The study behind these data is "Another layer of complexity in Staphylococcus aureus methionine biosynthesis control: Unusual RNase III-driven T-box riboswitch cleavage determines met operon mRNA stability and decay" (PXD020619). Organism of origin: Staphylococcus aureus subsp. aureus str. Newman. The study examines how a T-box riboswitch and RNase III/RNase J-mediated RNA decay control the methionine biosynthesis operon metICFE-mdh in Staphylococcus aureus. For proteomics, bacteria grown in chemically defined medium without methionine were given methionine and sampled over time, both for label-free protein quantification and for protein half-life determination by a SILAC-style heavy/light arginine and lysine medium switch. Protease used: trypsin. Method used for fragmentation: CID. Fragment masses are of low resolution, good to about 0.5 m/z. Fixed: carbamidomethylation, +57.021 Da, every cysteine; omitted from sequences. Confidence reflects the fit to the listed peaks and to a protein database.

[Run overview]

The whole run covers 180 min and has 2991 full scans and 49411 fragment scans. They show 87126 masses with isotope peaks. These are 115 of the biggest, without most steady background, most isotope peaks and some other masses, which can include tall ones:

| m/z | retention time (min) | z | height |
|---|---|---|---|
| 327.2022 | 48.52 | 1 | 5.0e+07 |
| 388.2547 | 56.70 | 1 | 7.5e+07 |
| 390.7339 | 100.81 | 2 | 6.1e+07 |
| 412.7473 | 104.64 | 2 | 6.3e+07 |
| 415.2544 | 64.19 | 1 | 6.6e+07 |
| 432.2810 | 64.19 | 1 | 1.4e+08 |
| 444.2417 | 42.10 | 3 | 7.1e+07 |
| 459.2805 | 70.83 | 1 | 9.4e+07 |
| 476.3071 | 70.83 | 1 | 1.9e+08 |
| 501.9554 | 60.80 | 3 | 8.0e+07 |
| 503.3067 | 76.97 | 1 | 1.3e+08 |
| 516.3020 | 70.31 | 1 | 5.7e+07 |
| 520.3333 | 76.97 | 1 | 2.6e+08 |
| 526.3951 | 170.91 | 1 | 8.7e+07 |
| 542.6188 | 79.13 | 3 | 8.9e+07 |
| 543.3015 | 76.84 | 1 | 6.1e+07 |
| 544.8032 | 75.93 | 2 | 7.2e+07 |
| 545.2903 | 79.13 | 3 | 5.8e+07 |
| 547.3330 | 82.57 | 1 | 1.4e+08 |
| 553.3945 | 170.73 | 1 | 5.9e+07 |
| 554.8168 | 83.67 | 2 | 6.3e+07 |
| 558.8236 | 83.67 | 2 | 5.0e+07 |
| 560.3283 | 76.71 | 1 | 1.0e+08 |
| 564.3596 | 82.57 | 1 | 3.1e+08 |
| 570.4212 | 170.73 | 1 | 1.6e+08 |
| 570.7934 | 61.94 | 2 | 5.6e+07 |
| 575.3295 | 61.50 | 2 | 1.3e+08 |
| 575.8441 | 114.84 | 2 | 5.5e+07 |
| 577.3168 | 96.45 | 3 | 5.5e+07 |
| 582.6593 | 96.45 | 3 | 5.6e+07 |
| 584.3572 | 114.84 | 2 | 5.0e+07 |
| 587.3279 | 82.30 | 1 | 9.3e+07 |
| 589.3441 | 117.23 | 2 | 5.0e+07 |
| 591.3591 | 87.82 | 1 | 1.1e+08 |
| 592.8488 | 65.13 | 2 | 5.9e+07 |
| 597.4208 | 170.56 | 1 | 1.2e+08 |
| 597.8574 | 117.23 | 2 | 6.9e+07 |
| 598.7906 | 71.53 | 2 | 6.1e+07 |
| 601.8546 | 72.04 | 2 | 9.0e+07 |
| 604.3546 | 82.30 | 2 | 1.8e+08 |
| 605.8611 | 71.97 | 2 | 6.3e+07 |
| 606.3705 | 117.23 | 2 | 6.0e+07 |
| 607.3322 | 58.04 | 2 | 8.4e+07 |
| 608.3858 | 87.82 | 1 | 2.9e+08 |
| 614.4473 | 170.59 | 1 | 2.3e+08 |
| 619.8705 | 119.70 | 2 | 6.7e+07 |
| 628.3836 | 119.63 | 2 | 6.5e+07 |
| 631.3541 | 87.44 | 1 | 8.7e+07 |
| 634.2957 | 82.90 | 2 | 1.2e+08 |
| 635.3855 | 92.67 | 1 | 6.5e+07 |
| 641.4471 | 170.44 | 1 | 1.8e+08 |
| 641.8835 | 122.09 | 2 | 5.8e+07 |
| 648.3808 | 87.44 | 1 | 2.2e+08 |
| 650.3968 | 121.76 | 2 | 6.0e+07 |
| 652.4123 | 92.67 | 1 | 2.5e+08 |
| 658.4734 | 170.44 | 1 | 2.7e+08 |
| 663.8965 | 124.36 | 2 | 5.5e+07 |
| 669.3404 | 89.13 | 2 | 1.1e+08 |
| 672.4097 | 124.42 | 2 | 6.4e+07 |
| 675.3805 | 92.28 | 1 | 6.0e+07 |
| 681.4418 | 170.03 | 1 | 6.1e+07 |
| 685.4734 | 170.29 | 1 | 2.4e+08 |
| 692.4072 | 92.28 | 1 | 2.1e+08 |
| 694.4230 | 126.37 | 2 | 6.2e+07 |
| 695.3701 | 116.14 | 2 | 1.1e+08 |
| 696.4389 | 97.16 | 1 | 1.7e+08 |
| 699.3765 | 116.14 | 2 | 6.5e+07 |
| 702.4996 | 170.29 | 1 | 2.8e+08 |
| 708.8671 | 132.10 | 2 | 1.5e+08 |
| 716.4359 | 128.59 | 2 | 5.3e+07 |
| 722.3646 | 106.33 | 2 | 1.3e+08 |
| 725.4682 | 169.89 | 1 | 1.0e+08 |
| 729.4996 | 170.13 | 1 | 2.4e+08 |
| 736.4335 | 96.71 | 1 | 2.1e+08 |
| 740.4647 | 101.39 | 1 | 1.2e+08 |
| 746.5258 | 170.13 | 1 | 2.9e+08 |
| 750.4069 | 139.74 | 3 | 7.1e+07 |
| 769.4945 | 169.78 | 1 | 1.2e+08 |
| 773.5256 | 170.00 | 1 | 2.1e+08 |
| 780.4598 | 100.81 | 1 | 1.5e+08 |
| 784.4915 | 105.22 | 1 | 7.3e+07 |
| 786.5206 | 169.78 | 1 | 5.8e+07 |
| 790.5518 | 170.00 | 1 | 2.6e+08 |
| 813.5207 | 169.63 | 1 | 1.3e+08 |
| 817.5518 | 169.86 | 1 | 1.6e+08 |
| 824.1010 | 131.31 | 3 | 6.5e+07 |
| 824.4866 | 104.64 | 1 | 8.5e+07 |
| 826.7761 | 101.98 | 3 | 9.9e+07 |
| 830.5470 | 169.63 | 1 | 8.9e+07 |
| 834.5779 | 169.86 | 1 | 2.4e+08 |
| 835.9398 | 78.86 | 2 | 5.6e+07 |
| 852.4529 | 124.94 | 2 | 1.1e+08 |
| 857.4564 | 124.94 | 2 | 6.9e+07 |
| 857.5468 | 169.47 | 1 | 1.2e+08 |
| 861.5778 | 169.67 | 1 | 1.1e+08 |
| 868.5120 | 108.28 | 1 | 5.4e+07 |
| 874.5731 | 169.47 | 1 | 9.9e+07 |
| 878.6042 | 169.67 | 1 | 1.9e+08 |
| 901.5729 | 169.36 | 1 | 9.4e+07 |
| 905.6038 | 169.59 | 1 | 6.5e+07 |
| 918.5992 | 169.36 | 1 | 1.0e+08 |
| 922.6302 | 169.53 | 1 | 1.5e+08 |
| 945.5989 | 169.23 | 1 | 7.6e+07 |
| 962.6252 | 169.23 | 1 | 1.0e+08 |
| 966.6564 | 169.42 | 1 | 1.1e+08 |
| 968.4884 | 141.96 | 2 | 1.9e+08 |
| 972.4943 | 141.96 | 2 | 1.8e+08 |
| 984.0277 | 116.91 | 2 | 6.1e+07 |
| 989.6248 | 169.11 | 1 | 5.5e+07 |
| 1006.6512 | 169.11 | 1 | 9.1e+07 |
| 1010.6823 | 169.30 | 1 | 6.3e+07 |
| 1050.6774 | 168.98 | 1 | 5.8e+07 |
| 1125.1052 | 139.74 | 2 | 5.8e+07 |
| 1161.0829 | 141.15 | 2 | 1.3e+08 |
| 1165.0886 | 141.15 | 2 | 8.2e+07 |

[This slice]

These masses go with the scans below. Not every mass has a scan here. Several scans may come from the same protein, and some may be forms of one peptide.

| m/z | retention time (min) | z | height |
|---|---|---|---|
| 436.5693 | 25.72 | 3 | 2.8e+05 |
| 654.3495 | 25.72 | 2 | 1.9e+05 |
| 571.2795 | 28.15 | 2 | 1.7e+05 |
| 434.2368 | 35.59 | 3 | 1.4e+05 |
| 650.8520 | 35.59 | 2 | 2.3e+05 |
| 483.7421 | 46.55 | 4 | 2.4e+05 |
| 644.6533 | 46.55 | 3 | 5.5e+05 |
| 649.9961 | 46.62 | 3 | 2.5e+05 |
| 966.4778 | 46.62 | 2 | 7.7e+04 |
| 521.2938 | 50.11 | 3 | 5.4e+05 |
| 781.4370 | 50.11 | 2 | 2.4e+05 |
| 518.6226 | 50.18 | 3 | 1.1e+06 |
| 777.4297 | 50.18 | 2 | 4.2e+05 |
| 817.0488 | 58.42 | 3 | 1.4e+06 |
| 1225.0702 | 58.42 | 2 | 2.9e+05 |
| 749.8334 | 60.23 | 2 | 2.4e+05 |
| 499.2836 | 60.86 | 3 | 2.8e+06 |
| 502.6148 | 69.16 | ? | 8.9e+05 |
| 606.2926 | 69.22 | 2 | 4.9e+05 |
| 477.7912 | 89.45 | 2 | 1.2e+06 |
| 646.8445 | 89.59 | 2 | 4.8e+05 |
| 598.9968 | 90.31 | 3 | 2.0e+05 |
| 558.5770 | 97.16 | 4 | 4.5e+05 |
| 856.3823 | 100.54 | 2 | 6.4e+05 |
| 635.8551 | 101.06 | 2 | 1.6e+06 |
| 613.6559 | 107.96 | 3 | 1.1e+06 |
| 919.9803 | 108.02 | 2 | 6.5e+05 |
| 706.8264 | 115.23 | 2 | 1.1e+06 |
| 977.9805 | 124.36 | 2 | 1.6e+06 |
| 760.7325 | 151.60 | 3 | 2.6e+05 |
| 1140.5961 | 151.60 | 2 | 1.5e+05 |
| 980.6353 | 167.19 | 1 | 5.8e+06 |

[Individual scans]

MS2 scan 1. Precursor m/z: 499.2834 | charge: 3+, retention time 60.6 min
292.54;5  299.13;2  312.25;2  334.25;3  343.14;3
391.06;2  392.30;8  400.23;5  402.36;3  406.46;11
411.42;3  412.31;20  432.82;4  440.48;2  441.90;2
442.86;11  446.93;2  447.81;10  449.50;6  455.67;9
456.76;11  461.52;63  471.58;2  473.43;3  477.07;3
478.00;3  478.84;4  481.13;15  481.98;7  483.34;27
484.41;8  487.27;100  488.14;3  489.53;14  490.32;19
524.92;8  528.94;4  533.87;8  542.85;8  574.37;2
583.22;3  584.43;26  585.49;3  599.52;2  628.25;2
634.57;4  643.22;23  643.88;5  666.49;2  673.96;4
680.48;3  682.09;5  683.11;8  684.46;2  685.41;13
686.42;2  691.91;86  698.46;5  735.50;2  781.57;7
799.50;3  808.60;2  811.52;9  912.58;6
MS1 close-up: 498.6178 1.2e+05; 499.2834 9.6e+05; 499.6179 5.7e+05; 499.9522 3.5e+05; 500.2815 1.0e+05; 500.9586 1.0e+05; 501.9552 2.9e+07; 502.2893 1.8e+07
First choice: GIDIGQTLIGMHIK
Certainty: leaning
Source protein: UPF0340 protein NWMN_2018 (NWMN_2018, A6QIV8) (or a close relative), if the peptide is right
Peak identities:
y6: 698.46
y7: 811.52
y7^2: 406.46
y8: 912.58
y12^3: 442.86
b6: 584.43
b7: 685.41
y8^2 or b9^2: 456.76
b7 iso1: 686.42

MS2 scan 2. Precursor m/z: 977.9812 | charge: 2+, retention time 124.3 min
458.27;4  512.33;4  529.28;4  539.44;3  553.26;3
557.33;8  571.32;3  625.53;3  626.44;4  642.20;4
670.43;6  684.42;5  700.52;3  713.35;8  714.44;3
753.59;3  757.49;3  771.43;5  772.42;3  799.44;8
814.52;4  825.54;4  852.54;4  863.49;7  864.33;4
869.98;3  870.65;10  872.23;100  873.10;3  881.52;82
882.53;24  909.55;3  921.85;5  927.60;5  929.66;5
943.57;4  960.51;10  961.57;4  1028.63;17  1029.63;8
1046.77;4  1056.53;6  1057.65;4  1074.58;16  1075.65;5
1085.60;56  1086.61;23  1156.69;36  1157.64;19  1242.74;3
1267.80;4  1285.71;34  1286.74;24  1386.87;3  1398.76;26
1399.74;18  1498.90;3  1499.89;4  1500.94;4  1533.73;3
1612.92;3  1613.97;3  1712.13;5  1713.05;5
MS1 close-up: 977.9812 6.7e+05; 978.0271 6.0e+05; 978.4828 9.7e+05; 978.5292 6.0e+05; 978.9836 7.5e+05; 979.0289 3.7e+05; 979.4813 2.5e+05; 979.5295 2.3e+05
First choice: WGVDVIEAGFPASSTGSFK
Certainty: confident
Source protein: 2-isopropylmalate synthase (leuA, A6QIQ3)
Peak identities:
y6: 626.44
y7: 713.35
y9: 881.52
y10: 1028.63
y11: 1085.60
y12: 1156.69
y13: 1285.71
y14: 1398.76
y16: 1612.92
b4: 458.27
b5: 557.33
b6: 670.43
b7: 799.44
b8: 870.65
b9: 927.60
b10: 1074.58
b12: 1242.74
y9-H2O: 863.49
b8-H2O: 852.54
b9-H2O: 909.55
b10-H2O: 1056.53
b15-H2O: 1499.89
a5: 529.28
a7: 771.43
y7 iso1: 714.44
y9-H2O iso1: 864.33
y9 iso1: 882.53
y10 iso1: 1029.63
b10-H2O iso1: 1057.65
b10 iso1: 1075.65
y11 iso1: 1086.61
y12 iso1: 1157.64
y13 iso1: 1286.74
y14 iso1: 1399.74
b15-H2O iso1: 1500.94
y16 iso1: 1613.97

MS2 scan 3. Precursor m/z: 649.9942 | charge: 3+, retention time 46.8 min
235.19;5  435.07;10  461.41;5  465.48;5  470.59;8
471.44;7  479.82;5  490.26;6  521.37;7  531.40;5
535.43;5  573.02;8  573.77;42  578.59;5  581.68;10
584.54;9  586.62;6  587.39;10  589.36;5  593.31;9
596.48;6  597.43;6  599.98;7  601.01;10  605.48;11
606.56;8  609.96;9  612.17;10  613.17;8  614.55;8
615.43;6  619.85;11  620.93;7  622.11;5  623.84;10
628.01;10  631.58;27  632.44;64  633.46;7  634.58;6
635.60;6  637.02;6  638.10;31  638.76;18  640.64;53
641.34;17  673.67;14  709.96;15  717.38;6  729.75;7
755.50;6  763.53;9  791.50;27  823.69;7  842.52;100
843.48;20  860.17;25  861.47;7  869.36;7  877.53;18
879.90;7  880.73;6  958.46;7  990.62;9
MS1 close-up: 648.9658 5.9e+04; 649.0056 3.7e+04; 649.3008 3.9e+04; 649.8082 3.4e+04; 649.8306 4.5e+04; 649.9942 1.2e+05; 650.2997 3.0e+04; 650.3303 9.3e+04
First choice: NDHYGAQTALNLEETK(+8)K(+8)
Certainty: confident
Source protein: 2-isopropylmalate synthase (leuA, A6QIQ3)
Peak identities:
y4: 521.37
y6: 763.53
y7: 877.53
y8: 990.62
y9^2: 531.40
y13^2: 709.96
y14^2: 791.50
y15^2: 860.17
y15^3: 573.77
y16^3: 612.17
b5: 587.39
b9: 958.46
b9^2: 479.82
b11^2: 593.31
y5-H2O: 632.44
b8-H2O: 869.36
b11-H2O^2: 584.54

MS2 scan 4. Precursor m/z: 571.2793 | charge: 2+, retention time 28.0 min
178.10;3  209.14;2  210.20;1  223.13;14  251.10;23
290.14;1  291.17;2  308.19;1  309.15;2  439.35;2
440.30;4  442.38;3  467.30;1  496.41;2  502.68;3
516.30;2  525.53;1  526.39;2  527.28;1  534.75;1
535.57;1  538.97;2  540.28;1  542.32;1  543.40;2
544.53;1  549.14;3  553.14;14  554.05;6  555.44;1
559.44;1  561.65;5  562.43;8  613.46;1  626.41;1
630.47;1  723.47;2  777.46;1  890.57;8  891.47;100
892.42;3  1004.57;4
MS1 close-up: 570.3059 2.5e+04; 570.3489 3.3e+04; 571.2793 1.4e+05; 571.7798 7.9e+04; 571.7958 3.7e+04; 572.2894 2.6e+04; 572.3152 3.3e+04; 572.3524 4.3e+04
First choice: unidentified

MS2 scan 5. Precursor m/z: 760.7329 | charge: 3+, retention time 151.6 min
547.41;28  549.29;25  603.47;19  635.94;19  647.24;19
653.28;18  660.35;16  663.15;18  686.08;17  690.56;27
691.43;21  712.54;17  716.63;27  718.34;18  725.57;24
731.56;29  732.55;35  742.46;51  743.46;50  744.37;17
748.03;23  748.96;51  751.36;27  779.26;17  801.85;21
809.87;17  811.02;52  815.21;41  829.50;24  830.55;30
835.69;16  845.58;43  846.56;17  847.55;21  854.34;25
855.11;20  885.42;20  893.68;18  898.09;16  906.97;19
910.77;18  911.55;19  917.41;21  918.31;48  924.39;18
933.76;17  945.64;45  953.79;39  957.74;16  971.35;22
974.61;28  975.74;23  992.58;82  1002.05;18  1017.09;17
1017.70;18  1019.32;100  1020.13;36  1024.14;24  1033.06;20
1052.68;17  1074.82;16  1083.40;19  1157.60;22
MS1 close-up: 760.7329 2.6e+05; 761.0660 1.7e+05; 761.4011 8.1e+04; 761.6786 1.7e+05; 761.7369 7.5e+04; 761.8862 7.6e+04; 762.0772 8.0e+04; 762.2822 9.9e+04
First choice: IGTVGSMEVAETIFNALDVVSK
Certainty: fairly confident
Source protein: UPF0340 protein NWMN_2018 (NWMN_2018, A6QIV8) (or a close relative)
Peak identities:
y5: 547.41
y7: 731.56
y8: 845.58
y9: 992.58
b10: 945.64
b16^2: 811.02
b20^2: 1024.14
b12-H2O: 1157.60
b19^2 or y9-H2O: 974.61
y8 iso1: 846.56

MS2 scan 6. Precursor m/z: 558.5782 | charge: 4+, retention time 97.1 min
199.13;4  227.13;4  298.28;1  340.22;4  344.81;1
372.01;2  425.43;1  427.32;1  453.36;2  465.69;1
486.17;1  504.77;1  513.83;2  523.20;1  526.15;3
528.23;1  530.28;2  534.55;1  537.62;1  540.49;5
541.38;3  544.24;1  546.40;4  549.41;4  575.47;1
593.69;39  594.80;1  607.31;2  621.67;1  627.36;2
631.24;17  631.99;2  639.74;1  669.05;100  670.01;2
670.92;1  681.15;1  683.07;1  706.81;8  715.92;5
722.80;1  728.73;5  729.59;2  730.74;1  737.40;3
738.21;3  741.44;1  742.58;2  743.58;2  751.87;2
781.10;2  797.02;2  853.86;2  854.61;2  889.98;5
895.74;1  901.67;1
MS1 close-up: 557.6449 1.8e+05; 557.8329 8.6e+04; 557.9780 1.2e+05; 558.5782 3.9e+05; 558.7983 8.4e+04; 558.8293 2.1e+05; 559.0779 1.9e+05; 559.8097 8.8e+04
First choice: ILLIPK(+8)DPNDDK(+8)DVIVEIR(+10)
Certainty: confident
Source protein: Peptide chain release factor 1 (prfA, A6QIW2)
Peak identities:
y4: 526.15
y12^2: 715.92
y15^2: 889.98
y15^3: 593.69
y16^3: 631.24
y17^3: 669.05
b2: 227.13
b3: 340.22
a2: 199.13

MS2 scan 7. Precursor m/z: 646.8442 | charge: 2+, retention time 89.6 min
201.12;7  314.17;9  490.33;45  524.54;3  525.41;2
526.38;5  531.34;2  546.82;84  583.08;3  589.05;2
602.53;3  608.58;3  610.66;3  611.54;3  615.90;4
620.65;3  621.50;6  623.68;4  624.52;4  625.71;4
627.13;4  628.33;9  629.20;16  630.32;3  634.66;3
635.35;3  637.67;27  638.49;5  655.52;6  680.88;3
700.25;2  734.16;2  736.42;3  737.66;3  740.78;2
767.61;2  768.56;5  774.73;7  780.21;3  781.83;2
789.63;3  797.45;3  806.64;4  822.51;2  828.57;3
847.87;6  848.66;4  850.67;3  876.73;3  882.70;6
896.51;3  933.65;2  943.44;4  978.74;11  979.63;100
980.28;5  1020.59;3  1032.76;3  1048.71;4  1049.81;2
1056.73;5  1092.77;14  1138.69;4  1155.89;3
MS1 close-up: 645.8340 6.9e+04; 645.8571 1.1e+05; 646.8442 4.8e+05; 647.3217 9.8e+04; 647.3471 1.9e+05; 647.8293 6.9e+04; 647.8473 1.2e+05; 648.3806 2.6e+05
First choice: AELPNLEEELK(+8)
Certainty: tentative
Also possible: AELPNIEEELK(+8) [tentative]
The sequence fits with Ile and with Leu.
Source protein: Peptide chain release factor 1 (prfA, A6QIW2)
Peak identities for the first candidate:
y4: 526.38
y5: 655.52
y6: 768.56
y8: 979.63
y8^2: 490.33
y9: 1092.77
y9^2: 546.82
b2: 201.12
b3: 314.17
b5: 525.41
b7: 767.61
b8: 896.51
b10: 1138.69
b6-NH3: 621.50
precursor-H2O^2: 637.67

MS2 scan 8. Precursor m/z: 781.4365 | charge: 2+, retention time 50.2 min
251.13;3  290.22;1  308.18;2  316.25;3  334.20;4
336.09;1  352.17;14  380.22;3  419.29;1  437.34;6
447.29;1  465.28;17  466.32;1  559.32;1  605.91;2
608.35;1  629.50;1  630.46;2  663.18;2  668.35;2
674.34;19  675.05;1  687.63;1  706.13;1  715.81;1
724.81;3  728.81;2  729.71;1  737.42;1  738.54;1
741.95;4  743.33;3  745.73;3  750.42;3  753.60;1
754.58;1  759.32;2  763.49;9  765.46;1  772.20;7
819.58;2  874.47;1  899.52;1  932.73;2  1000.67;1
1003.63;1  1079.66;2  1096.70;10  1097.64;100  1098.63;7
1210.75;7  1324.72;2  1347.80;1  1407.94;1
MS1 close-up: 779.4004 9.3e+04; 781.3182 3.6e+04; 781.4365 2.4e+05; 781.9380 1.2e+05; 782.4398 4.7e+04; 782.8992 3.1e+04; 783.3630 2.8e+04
First choice: ITHLPTGVIATSSEK(+8)
Certainty: confident
Source protein: Peptide chain release factor 1 (prfA, A6QIW2)
Peak identities:
y6: 630.46
y7: 743.33
y11: 1097.64
y12: 1210.75
y12^2: 605.91
y13^2: 674.34
y14^2: 724.81
b3: 352.17
b4: 465.28
y11-H2O: 1079.66
b3-H2O: 334.20
a4: 437.34
b4 iso1: 466.32
y11 iso1: 1098.63

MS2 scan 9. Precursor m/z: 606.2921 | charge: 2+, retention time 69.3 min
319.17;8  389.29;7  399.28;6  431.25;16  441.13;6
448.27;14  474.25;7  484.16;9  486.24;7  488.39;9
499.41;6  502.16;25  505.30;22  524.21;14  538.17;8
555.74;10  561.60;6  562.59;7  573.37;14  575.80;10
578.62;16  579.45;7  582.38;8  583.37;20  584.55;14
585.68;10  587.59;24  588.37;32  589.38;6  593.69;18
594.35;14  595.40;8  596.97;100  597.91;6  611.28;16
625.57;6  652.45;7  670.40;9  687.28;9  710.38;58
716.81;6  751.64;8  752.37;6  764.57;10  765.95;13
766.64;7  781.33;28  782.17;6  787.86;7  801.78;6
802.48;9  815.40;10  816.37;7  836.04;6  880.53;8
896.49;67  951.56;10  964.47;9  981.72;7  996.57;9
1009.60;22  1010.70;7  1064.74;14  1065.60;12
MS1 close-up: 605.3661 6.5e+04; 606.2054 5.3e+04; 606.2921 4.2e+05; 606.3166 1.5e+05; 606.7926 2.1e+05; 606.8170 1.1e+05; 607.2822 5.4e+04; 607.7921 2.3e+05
First choice: SDIDAVYEATK
Certainty: confident
Source protein: 2-isopropylmalate synthase (leuA, A6QIQ3)
Peak identities:
y3: 319.17
y4: 448.27
y5: 611.28
y6: 710.38
y7: 781.33
y8: 896.49
y9: 1009.60
y9^2: 505.30
b4: 431.25
b5: 502.16
b9: 964.47
y5-NH3: 594.35
b5-H2O: 484.16
b6-H2O: 583.37
a5: 474.25
b7 or y7-NH3: 764.57
precursor-H2O^2: 596.97
y7 iso1: 782.17
y9 iso1: 1010.70

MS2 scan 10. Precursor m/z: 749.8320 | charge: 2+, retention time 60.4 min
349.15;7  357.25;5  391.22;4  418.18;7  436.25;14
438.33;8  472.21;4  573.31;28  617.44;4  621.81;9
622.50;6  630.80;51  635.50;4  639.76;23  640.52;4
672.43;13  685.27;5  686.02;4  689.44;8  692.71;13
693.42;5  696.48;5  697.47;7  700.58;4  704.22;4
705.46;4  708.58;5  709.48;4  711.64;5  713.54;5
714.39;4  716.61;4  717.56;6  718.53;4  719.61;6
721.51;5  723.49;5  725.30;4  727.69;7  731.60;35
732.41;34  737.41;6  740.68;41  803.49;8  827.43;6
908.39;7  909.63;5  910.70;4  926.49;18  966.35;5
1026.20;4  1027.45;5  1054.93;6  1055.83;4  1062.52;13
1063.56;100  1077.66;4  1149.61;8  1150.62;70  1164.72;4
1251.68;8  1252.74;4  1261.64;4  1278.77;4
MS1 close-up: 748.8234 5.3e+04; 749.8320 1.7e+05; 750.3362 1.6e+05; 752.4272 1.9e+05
First choice: GYQSPYMVTDSDK(+8)
Certainty: confident
Source protein: Chaperonin GroEL (groEL, A6QIM7)
Peak identities:
y3: 357.25
y4: 472.21
y5: 573.31
y6: 672.43
y7: 803.49
y9: 1063.56
y10: 1150.62
y11: 1278.77
y11^2: 639.76
y12^2: 721.51
b3: 349.15
b4: 436.25
b6: 696.48
b7: 827.43
b8: 926.49
b9: 1027.45
y11-NH3: 1261.64
b4-H2O: 418.18
b8-H2O: 908.39
precursor-H2O^2: 740.68

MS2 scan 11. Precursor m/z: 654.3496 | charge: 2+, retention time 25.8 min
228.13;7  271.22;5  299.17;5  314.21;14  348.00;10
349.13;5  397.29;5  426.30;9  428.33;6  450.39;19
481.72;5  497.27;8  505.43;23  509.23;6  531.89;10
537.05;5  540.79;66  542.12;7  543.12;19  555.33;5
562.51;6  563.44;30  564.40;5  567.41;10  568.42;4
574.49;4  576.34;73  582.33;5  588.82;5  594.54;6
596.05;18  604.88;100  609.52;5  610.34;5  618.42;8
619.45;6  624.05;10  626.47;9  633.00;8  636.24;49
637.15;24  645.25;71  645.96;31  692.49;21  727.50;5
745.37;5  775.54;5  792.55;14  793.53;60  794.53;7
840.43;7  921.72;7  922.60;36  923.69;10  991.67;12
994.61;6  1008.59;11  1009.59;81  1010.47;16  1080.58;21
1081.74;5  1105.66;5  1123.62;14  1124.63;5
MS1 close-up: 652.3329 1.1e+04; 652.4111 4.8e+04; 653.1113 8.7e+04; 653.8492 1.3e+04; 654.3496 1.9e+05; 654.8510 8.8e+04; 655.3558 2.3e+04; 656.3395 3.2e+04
First choice: VGAASETELK(+8)ER(+10)
Certainty: confident
Source protein: Chaperonin GroEL (groEL, A6QIM7)
Peak identities:
y2: 314.21
y3: 450.39
y4: 563.44
y5: 692.49
y6: 793.53
y6^2: 397.29
y7: 922.60
y8: 1009.59
y8^2: 505.43
y9: 1080.58
y9^2: 540.79
y10^2: 576.34
y11^2: 604.88
b3: 228.13
b4: 299.17
b8: 745.37
b10: 994.61
b11: 1123.62
y6-H2O: 775.54
y8-H2O: 991.67
y9-H2O^2: 531.89
y10-H2O^2: 567.41
y11-H2O^2: 596.05
b6-H2O: 497.27
b8-H2O: 727.50
b9-H2O: 840.43
b11-H2O: 1105.66
a4: 271.22
precursor-H2O^2: 645.25
y4 iso1: 564.40
y6 iso1: 794.53
y7 iso1: 923.69
y8 iso1: 1010.47
y9 iso1: 1081.74
b11 iso1: 1124.63

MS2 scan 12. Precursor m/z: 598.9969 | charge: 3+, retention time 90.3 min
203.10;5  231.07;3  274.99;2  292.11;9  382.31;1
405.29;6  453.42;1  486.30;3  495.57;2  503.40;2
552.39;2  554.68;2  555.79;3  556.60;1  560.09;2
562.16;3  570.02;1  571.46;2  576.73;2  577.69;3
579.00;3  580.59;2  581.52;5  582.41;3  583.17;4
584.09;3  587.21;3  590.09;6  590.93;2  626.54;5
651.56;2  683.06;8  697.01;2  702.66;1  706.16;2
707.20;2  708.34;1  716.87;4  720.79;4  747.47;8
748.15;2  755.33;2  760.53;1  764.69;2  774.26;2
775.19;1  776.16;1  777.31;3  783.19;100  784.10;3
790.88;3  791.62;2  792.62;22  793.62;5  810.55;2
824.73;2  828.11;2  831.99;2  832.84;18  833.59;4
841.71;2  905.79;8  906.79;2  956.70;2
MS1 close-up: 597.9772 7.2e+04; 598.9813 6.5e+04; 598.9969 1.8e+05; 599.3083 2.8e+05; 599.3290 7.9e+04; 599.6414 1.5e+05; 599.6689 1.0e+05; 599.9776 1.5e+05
First choice: MVAELER(+10)PYILVTDK(+8)
Certainty: confident
Source protein: Chaperonin GroEL (groEL, A6QIM7)
Peak identities:
y5^2: 292.11
y10^2: 626.54
y11^2: 683.06
y12^2: 747.47
y13^2: 783.19
y14^2: 832.84
b2: 231.07
a2: 203.10

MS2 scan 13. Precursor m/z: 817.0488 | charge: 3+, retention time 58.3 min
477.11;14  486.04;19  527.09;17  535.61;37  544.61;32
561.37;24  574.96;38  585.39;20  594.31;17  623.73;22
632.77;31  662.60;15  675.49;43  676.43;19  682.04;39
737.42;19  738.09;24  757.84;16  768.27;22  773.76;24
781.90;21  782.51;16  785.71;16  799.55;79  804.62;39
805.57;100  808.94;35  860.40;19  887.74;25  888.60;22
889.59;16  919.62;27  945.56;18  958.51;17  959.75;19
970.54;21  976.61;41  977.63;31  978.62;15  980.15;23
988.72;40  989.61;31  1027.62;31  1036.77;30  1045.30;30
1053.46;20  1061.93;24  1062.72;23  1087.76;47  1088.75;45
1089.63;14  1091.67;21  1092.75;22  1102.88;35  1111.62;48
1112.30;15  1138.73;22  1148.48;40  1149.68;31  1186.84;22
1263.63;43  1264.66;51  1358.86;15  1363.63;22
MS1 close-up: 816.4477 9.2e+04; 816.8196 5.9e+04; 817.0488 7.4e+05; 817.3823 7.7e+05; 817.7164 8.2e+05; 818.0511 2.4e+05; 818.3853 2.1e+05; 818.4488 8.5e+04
First choice: VEVTKDNTTVVDGDGDENSIDAR
Certainty: confident
Source protein: Chaperonin GroEL (groEL, A6QIM7)
Peak identities:
y5: 561.37
y6: 675.49
y7: 804.62
y8: 919.62
y9: 976.61
y10: 1091.67
y11^2: 574.96
y12: 1263.63
y13^2: 682.04
y15^2: 781.90
y20^2: 1061.93
b10: 1087.76
b10^2: 544.61
b11: 1186.84
b11^2: 594.31
b13: 1358.86
b14^2: 737.42
b20^2: 1045.30
b21^2: 1102.88
b9-H2O: 970.54
b19^2 or b9: 988.72
y6 iso1: 676.43
y9 iso1: 977.63

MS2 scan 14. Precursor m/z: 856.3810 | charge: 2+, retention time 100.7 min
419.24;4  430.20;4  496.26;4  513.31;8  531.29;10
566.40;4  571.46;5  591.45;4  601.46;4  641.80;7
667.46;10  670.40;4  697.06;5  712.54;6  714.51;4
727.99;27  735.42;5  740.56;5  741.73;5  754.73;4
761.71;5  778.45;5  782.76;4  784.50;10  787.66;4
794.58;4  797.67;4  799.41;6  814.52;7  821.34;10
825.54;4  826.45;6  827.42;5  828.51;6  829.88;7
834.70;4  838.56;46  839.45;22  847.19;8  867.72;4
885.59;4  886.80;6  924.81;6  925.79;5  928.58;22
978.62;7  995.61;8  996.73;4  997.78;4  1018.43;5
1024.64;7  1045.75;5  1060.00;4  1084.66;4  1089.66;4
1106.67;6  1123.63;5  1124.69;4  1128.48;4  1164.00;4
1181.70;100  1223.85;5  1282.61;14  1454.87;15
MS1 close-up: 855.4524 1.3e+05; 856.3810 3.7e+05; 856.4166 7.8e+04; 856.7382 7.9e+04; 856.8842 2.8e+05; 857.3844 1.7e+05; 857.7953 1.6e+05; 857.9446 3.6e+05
First choice: DGEQTPGVNFTFDER
Certainty: confident
Source protein: 2-isopropylmalate synthase (leuA, A6QIQ3)
Peak identities:
y3: 419.24
y4: 566.40
y5: 667.46
y6: 814.52
y7: 928.58
y9: 1084.66
y10: 1181.70
y10^2: 591.45
y11: 1282.61
b4: 430.20
b5: 531.29
b8: 784.50
b5-H2O: 513.31
precursor-H2O^2: 847.19

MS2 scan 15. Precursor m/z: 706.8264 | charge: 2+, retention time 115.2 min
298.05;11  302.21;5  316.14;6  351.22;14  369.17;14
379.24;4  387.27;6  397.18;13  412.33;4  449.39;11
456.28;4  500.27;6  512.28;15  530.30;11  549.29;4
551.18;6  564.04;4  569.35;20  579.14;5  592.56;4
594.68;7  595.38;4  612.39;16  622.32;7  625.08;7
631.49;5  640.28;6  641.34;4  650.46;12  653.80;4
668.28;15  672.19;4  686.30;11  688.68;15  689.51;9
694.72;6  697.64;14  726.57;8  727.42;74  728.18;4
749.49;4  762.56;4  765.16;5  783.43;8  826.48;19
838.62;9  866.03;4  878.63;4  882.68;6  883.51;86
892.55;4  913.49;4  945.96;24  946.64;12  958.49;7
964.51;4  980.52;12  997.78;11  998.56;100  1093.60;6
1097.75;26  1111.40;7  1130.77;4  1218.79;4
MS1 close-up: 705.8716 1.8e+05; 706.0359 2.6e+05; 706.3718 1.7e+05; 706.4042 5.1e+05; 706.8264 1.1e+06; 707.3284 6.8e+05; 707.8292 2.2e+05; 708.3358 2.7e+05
First choice: EGEVDGVDYFFK(+8)
Certainty: confident
Source protein: Guanylate kinase (gmk, P65219)
Peak identities:
y2: 302.21
y3: 449.39
y4: 612.39
y5: 727.42
y6: 826.48
y7: 883.51
y8: 998.56
y9: 1097.75
y9^2: 549.29
b3: 316.14
b5: 530.30
b7: 686.30
b9: 964.51
b10: 1111.40
y4-NH3: 595.38
y8-H2O: 980.52
b4-H2O: 397.18
b5-H2O: 512.28
b6-H2O: 569.35
b7-H2O: 668.28
b8-H2O: 783.43
b10-H2O: 1093.60
a4: 387.27

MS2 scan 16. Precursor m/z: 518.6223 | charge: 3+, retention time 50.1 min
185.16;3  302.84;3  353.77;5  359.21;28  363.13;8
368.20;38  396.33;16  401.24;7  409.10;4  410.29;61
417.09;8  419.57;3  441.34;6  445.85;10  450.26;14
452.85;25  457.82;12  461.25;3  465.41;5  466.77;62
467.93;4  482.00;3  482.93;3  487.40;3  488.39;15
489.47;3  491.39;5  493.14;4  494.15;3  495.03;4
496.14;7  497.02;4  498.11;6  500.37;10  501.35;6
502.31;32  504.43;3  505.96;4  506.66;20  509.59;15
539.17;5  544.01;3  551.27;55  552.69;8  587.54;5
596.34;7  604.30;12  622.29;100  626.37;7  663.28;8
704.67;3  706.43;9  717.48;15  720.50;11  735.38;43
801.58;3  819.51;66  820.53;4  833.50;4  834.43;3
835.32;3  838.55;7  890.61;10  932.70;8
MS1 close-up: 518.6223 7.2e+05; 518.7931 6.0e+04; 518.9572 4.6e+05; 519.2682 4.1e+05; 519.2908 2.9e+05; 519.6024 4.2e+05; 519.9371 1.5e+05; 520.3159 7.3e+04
Against scan 8, this peptide measures about 8.01 Da lighter. The peaks in common include scan 8's b4. Shifted by that mass: scan 8's y6 to 622.29, y7 to 735.38.
First choice: ITHLPTGVIATSSEK
Certainty: confident
Source protein: Peptide chain release factor 1 (prfA, A6QIW2)
Peak identities:
y3: 363.13
y4: 450.26
y5: 551.27
y6: 622.29
y7: 735.38
y7^2: 368.20
b4: 465.41
b6: 663.28
b7: 720.50
b8: 819.51
b8^2: 410.29
b9: 932.70
b9^2: 466.77
b10^2: 502.31
b12^2: 596.34
y6-H2O: 604.30
y7-H2O^2: 359.21
b9-H2O^2: 457.82
b8 iso1: 820.53

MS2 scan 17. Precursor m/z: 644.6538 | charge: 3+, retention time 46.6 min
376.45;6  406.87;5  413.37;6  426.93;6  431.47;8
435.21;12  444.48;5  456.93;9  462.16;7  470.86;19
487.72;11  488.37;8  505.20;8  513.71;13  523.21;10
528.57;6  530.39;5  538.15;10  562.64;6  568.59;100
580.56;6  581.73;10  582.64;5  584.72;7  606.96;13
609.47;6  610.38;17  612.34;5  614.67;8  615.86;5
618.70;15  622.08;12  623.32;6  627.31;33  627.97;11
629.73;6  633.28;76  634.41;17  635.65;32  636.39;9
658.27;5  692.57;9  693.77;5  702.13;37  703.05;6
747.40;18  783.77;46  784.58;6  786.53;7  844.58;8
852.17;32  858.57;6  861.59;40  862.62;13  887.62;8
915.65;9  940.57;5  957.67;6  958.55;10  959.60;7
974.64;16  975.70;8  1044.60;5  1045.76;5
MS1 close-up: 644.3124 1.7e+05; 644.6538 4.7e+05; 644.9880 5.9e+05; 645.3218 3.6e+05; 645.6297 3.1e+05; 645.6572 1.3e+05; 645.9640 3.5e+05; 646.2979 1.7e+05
Against scan 3, this peptide measures about 16.02 Da lighter. Recurring here: that scan's b9. Moved by the same mass, divided by the ion's charge: scan 3's y6 to 747.40, y7 to 861.59, y8 to 974.64, y13^2 to 702.13, y14^2 to 783.77.
First choice: NDHYGAQTALNLEETKK
Certainty: confident
Source protein: 2-isopropylmalate synthase (leuA, A6QIQ3)
Peak identities:
y3: 376.45
y5: 634.41
y6: 747.40
y7: 861.59
y8: 974.64
y8^2: 487.72
y13^2: 702.13
y14^2: 783.77
y15^2: 852.17
y15^3: 568.59
y16^3: 606.96
b4: 530.39
b6: 658.27
b7: 786.53
b9: 958.55
y7-NH3: 844.58
b8-H2O^2: 435.21
b9-H2O^2: 470.86
y7 iso1: 862.62
b9 iso1: 959.60
y8 iso1: 975.70

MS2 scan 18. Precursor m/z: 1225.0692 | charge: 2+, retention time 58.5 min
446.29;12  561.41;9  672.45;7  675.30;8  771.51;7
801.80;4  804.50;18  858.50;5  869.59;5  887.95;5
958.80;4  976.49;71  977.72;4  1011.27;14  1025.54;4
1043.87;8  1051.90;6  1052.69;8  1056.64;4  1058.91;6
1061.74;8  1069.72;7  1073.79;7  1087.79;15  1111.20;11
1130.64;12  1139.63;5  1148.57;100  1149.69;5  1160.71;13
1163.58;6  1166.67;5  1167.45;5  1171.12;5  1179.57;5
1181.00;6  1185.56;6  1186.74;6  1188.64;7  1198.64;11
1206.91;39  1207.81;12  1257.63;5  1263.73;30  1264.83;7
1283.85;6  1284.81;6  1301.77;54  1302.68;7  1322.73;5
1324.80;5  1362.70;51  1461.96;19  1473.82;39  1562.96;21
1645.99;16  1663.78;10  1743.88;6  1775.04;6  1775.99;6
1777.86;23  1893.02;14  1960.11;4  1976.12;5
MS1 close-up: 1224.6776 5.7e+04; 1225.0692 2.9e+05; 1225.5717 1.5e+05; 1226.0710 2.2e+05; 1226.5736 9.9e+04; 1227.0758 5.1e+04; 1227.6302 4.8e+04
Same neutral mass as scan 13, in a different charge state and at about the same time. Shared peaks include that scan's b10, b11, y5, y6, y7, y9, y12 and y20^2.
First choice: VEVTKDNTTVVDGDGDENSIDAR
Certainty: confident
Source protein: Chaperonin GroEL (groEL, A6QIM7)
Peak identities:
y5: 561.41
y6: 675.30
y7: 804.50
y9: 976.49
y11: 1148.57
y12: 1263.73
y13: 1362.70
y14: 1461.96
y15: 1562.96
y16: 1663.78
y17: 1777.86
y18: 1893.02
y19^2: 1011.27
y20^2: 1061.74
y21^2: 1111.20
b6: 672.45
b10: 1087.79
b11: 1186.74
b12: 1301.77
b14: 1473.82
b16: 1645.99
b17: 1775.04
b19: 1976.12
y11-H2O: 1130.64
y22-H2O^2: 1166.67
b8-H2O: 869.59
b10-H2O: 1069.72
b12-H2O: 1283.85
b12-NH3: 1284.81
y11 iso1: 1149.69
y12 iso1: 1264.83
b12 iso1: 1302.68
b17 iso1: 1775.99

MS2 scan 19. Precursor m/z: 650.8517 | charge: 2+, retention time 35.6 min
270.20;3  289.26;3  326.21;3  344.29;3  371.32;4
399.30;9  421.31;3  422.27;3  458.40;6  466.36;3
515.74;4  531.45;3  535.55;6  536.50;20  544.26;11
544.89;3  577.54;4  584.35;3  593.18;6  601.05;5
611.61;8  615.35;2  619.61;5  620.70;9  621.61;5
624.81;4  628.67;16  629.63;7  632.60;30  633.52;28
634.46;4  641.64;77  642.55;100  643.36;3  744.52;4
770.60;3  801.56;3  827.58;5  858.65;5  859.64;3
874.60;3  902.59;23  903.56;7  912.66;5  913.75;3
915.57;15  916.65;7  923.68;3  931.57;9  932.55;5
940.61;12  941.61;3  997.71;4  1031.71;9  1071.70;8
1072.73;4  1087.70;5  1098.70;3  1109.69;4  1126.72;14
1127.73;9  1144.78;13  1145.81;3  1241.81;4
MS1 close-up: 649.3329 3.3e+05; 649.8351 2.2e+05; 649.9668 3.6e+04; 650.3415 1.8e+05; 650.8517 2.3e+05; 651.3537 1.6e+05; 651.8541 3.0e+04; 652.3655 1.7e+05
First choice: RIEGTVNGIGER
Certainty: confident
Source protein: 2-isopropylmalate synthase (leuA, A6QIQ3)
Peak identities:
y5: 531.45
y7: 744.52
y9: 902.59
y10: 1031.71
y11: 1144.78
b2: 270.20
b3: 399.30
b7: 770.60
b9: 940.61
b10: 997.71
b11: 1126.72
y3-NH3: 344.29
b9-NH3: 923.68
b11-NH3: 1109.69
a3: 371.32
a9: 912.66
a11: 1098.70
precursor-H2O^2: 641.64
y9 iso1: 903.56
b9 iso1: 941.61
b11 iso1: 1127.73
y11 iso1: 1145.81

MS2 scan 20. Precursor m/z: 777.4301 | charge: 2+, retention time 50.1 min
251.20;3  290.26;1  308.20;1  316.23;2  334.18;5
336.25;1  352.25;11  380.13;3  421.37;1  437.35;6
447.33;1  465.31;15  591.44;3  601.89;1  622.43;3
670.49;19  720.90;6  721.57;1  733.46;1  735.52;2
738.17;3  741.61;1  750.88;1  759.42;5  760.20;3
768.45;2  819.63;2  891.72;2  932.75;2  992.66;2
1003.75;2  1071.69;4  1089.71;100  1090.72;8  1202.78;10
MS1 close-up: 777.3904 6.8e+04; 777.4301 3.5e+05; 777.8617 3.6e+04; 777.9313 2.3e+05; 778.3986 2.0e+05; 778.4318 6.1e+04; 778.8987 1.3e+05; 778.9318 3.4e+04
The same neutral mass as scan 16, in a different charge state and at about the same time. Recurring here: that scan's b4, b8, b9, y6 and y7.
First choice: ITHLPTGVIATSSEK
Certainty: confident
Source protein: Peptide chain release factor 1 (prfA, A6QIW2)
Peak identities:
y6: 622.43
y7: 735.52
y10: 992.66
y11: 1089.71
y12: 1202.78
y13^2: 670.49
y14^2: 720.90
b3: 352.25
b4: 465.31
b8: 819.63
b9: 932.75
b10: 1003.75
y11-H2O: 1071.69
b3-H2O: 334.18
precursor-H2O^2: 768.45
y11 iso1: 1090.72

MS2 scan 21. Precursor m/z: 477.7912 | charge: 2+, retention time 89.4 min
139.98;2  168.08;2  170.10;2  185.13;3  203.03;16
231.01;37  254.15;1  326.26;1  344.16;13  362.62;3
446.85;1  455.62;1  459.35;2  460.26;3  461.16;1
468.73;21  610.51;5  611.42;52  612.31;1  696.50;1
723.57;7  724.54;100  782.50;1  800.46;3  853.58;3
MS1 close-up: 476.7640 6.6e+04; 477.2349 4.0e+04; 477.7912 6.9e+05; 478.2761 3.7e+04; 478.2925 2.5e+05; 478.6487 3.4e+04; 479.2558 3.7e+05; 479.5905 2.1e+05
First choice: TELPFLVK(+8)
Certainty: confident
Source protein: 2-isopropylmalate synthase (leuA, A6QIQ3)
Peak identities:
y2: 254.15
y5: 611.42
y6: 724.54
y6^2: 362.62
y7: 853.58
b2: 231.01
b3: 344.16
b7: 800.46
a2: 203.03
precursor-H2O^2: 468.73
y5 iso1: 612.31

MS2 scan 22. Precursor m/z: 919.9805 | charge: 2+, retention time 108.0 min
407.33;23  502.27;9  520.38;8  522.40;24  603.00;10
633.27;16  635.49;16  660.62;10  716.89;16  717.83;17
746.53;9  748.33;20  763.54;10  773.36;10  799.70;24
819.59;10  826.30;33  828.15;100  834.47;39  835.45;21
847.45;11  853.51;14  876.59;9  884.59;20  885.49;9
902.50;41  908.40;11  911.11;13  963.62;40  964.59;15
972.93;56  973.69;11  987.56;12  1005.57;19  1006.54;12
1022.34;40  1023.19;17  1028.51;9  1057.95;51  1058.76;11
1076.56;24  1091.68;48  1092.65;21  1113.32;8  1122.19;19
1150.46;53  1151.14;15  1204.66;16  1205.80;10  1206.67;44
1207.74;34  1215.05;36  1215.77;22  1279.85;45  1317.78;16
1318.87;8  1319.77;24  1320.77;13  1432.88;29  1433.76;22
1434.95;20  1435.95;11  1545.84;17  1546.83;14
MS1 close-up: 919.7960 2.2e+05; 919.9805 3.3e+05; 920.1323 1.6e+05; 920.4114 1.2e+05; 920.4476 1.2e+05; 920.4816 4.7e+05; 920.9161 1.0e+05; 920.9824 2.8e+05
First choice: ALGYDIDKEAQIDLFK
Certainty: confident
Source protein: 2-isopropylmalate synthase (leuA, A6QIQ3)
Peak identities:
y3: 407.33
y4: 522.40
y5: 635.49
y6: 763.54
y7: 834.47
y8: 963.62
y9: 1091.68
y10: 1206.67
y11: 1319.77
y11^2: 660.62
y13^2: 799.70
y14^2: 828.15
y15^2: 884.59
b5: 520.38
b6: 633.27
b7: 748.33
b8: 876.59
b9: 1005.57
b10: 1076.56
b11: 1204.66
b11^2: 603.00
b12: 1317.78
b13: 1432.88
b13^2: 716.89
b14: 1545.84
y6-NH3: 746.53
b5-H2O: 502.27
b9-H2O: 987.56
precursor-H2O^2: 911.11
y7 iso1: 835.45
y8 iso1: 964.59
b9 iso1: 1006.54
y9 iso1: 1092.65
b11 iso1: 1205.80
y10 iso1: 1207.74
b12 iso1: 1318.87
y11 iso1: 1320.77
b13 iso1: 1433.76
b14 iso1: 1546.83

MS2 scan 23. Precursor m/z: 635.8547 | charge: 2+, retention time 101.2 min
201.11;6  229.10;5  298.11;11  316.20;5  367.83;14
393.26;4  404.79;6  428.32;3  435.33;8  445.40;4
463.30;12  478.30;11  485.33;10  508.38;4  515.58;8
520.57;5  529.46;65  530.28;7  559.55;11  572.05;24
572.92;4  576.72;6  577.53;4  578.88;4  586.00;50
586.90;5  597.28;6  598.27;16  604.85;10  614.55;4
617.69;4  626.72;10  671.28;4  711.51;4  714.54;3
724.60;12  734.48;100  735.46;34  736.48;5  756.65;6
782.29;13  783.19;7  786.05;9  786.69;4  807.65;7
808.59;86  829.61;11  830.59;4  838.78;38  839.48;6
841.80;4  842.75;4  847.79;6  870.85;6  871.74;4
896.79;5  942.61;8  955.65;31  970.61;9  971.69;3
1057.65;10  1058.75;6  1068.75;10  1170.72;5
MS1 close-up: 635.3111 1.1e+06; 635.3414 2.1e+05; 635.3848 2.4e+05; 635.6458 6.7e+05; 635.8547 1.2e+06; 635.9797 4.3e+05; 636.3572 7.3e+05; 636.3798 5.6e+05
First choice: TTIFPILGGGER(+10)
Certainty: confident
Source protein: Global transcriptional regulator CodY (codY, A6QGF5)
Peak identities:
y4: 428.32
y5: 485.33
y6: 598.27
y7: 711.51
y8: 808.59
y8^2: 404.79
y9: 955.65
y9^2: 478.30
y10: 1068.75
b3: 316.20
b4: 463.30
b7: 786.69
b3-H2O: 298.11
b4-H2O: 445.40
a4: 435.33
precursor-H2O^2: 626.72

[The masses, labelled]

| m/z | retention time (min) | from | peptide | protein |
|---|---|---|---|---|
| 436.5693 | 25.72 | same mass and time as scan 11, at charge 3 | VGAASETELK(+8)ER(+10) | groEL |
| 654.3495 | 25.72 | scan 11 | VGAASETELK(+8)ER(+10) | groEL |
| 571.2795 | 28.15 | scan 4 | not assigned | - |
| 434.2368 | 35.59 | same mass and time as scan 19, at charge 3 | RIEGTVNGIGER | leuA |
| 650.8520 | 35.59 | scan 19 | RIEGTVNGIGER | leuA |
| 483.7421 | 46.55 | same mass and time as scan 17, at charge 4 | NDHYGAQTALNLEETKK | leuA |
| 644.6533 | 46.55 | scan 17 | NDHYGAQTALNLEETKK | leuA |
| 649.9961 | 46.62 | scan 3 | NDHYGAQTALNLEETK(+8)K(+8) | leuA |
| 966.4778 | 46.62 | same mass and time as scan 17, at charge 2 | NDHYGAQTALNLEETKK | leuA |
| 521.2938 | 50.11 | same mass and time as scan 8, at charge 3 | ITHLPTGVIATSSEK(+8) | prfA |
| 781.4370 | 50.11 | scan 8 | ITHLPTGVIATSSEK(+8) | prfA |
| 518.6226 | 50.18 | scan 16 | ITHLPTGVIATSSEK | prfA |
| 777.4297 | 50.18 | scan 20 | ITHLPTGVIATSSEK | prfA |
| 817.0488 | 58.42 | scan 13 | VEVTKDNTTVVDGDGDENSIDAR | groEL |
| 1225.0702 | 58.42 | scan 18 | VEVTKDNTTVVDGDGDENSIDAR | groEL |
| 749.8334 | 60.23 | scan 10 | GYQSPYMVTDSDK(+8) | groEL |
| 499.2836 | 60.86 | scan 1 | GIDIGQTLIGMHIK (uncertain) | NWMN_2018 (or a close relative), if the peptide is right |
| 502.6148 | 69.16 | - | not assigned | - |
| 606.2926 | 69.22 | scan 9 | SDIDAVYEATK | leuA |
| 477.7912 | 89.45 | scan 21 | TELPFLVK(+8) | leuA |
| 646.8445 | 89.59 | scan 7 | AELPNLEEELK(+8) (I or L uncertain) | prfA |
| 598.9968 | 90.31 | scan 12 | MVAELER(+10)PYILVTDK(+8) | groEL |
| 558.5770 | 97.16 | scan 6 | ILLIPK(+8)DPNDDK(+8)DVIVEIR(+10) | prfA |
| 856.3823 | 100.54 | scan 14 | DGEQTPGVNFTFDER | leuA |
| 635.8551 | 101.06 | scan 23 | TTIFPILGGGER(+10) | codY |
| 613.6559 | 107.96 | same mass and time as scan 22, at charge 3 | ALGYDIDKEAQIDLFK | leuA |
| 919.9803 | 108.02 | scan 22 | ALGYDIDKEAQIDLFK | leuA |
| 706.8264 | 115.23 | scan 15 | EGEVDGVDYFFK(+8) | gmk |
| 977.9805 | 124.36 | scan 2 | WGVDVIEAGFPASSTGSFK | leuA |
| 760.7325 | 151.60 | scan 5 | IGTVGSMEVAETIFNALDVVSK | NWMN_2018 (or a close relative) |
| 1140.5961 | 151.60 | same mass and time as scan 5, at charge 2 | IGTVGSMEVAETIFNALDVVSK | NWMN_2018 (or a close relative) |
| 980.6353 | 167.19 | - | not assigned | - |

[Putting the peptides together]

- Scans 2, 3, 9, 14, 17, 19, 21 and 22: 7 peptides of 2-isopropylmalate synthase (leuA, A6QIQ3). These scans cover residues 14-28, 38-56, 79-89, 146-153, 224-235, 252-268 and 343-358 of its 509 residues.
- Scans 6, 7, 8, 16 and 20: 3 peptides of Peptide chain release factor 1 (prfA, A6QIW2). These scans cover residues 86-115 and 244-258 of its 358 residues.
- Scans 10, 11, 12, 13 and 18: 4 peptides of Chaperonin GroEL (groEL, A6QIM7). These scans cover residues 196-223, 321-343 and 379-390 of its 538 residues.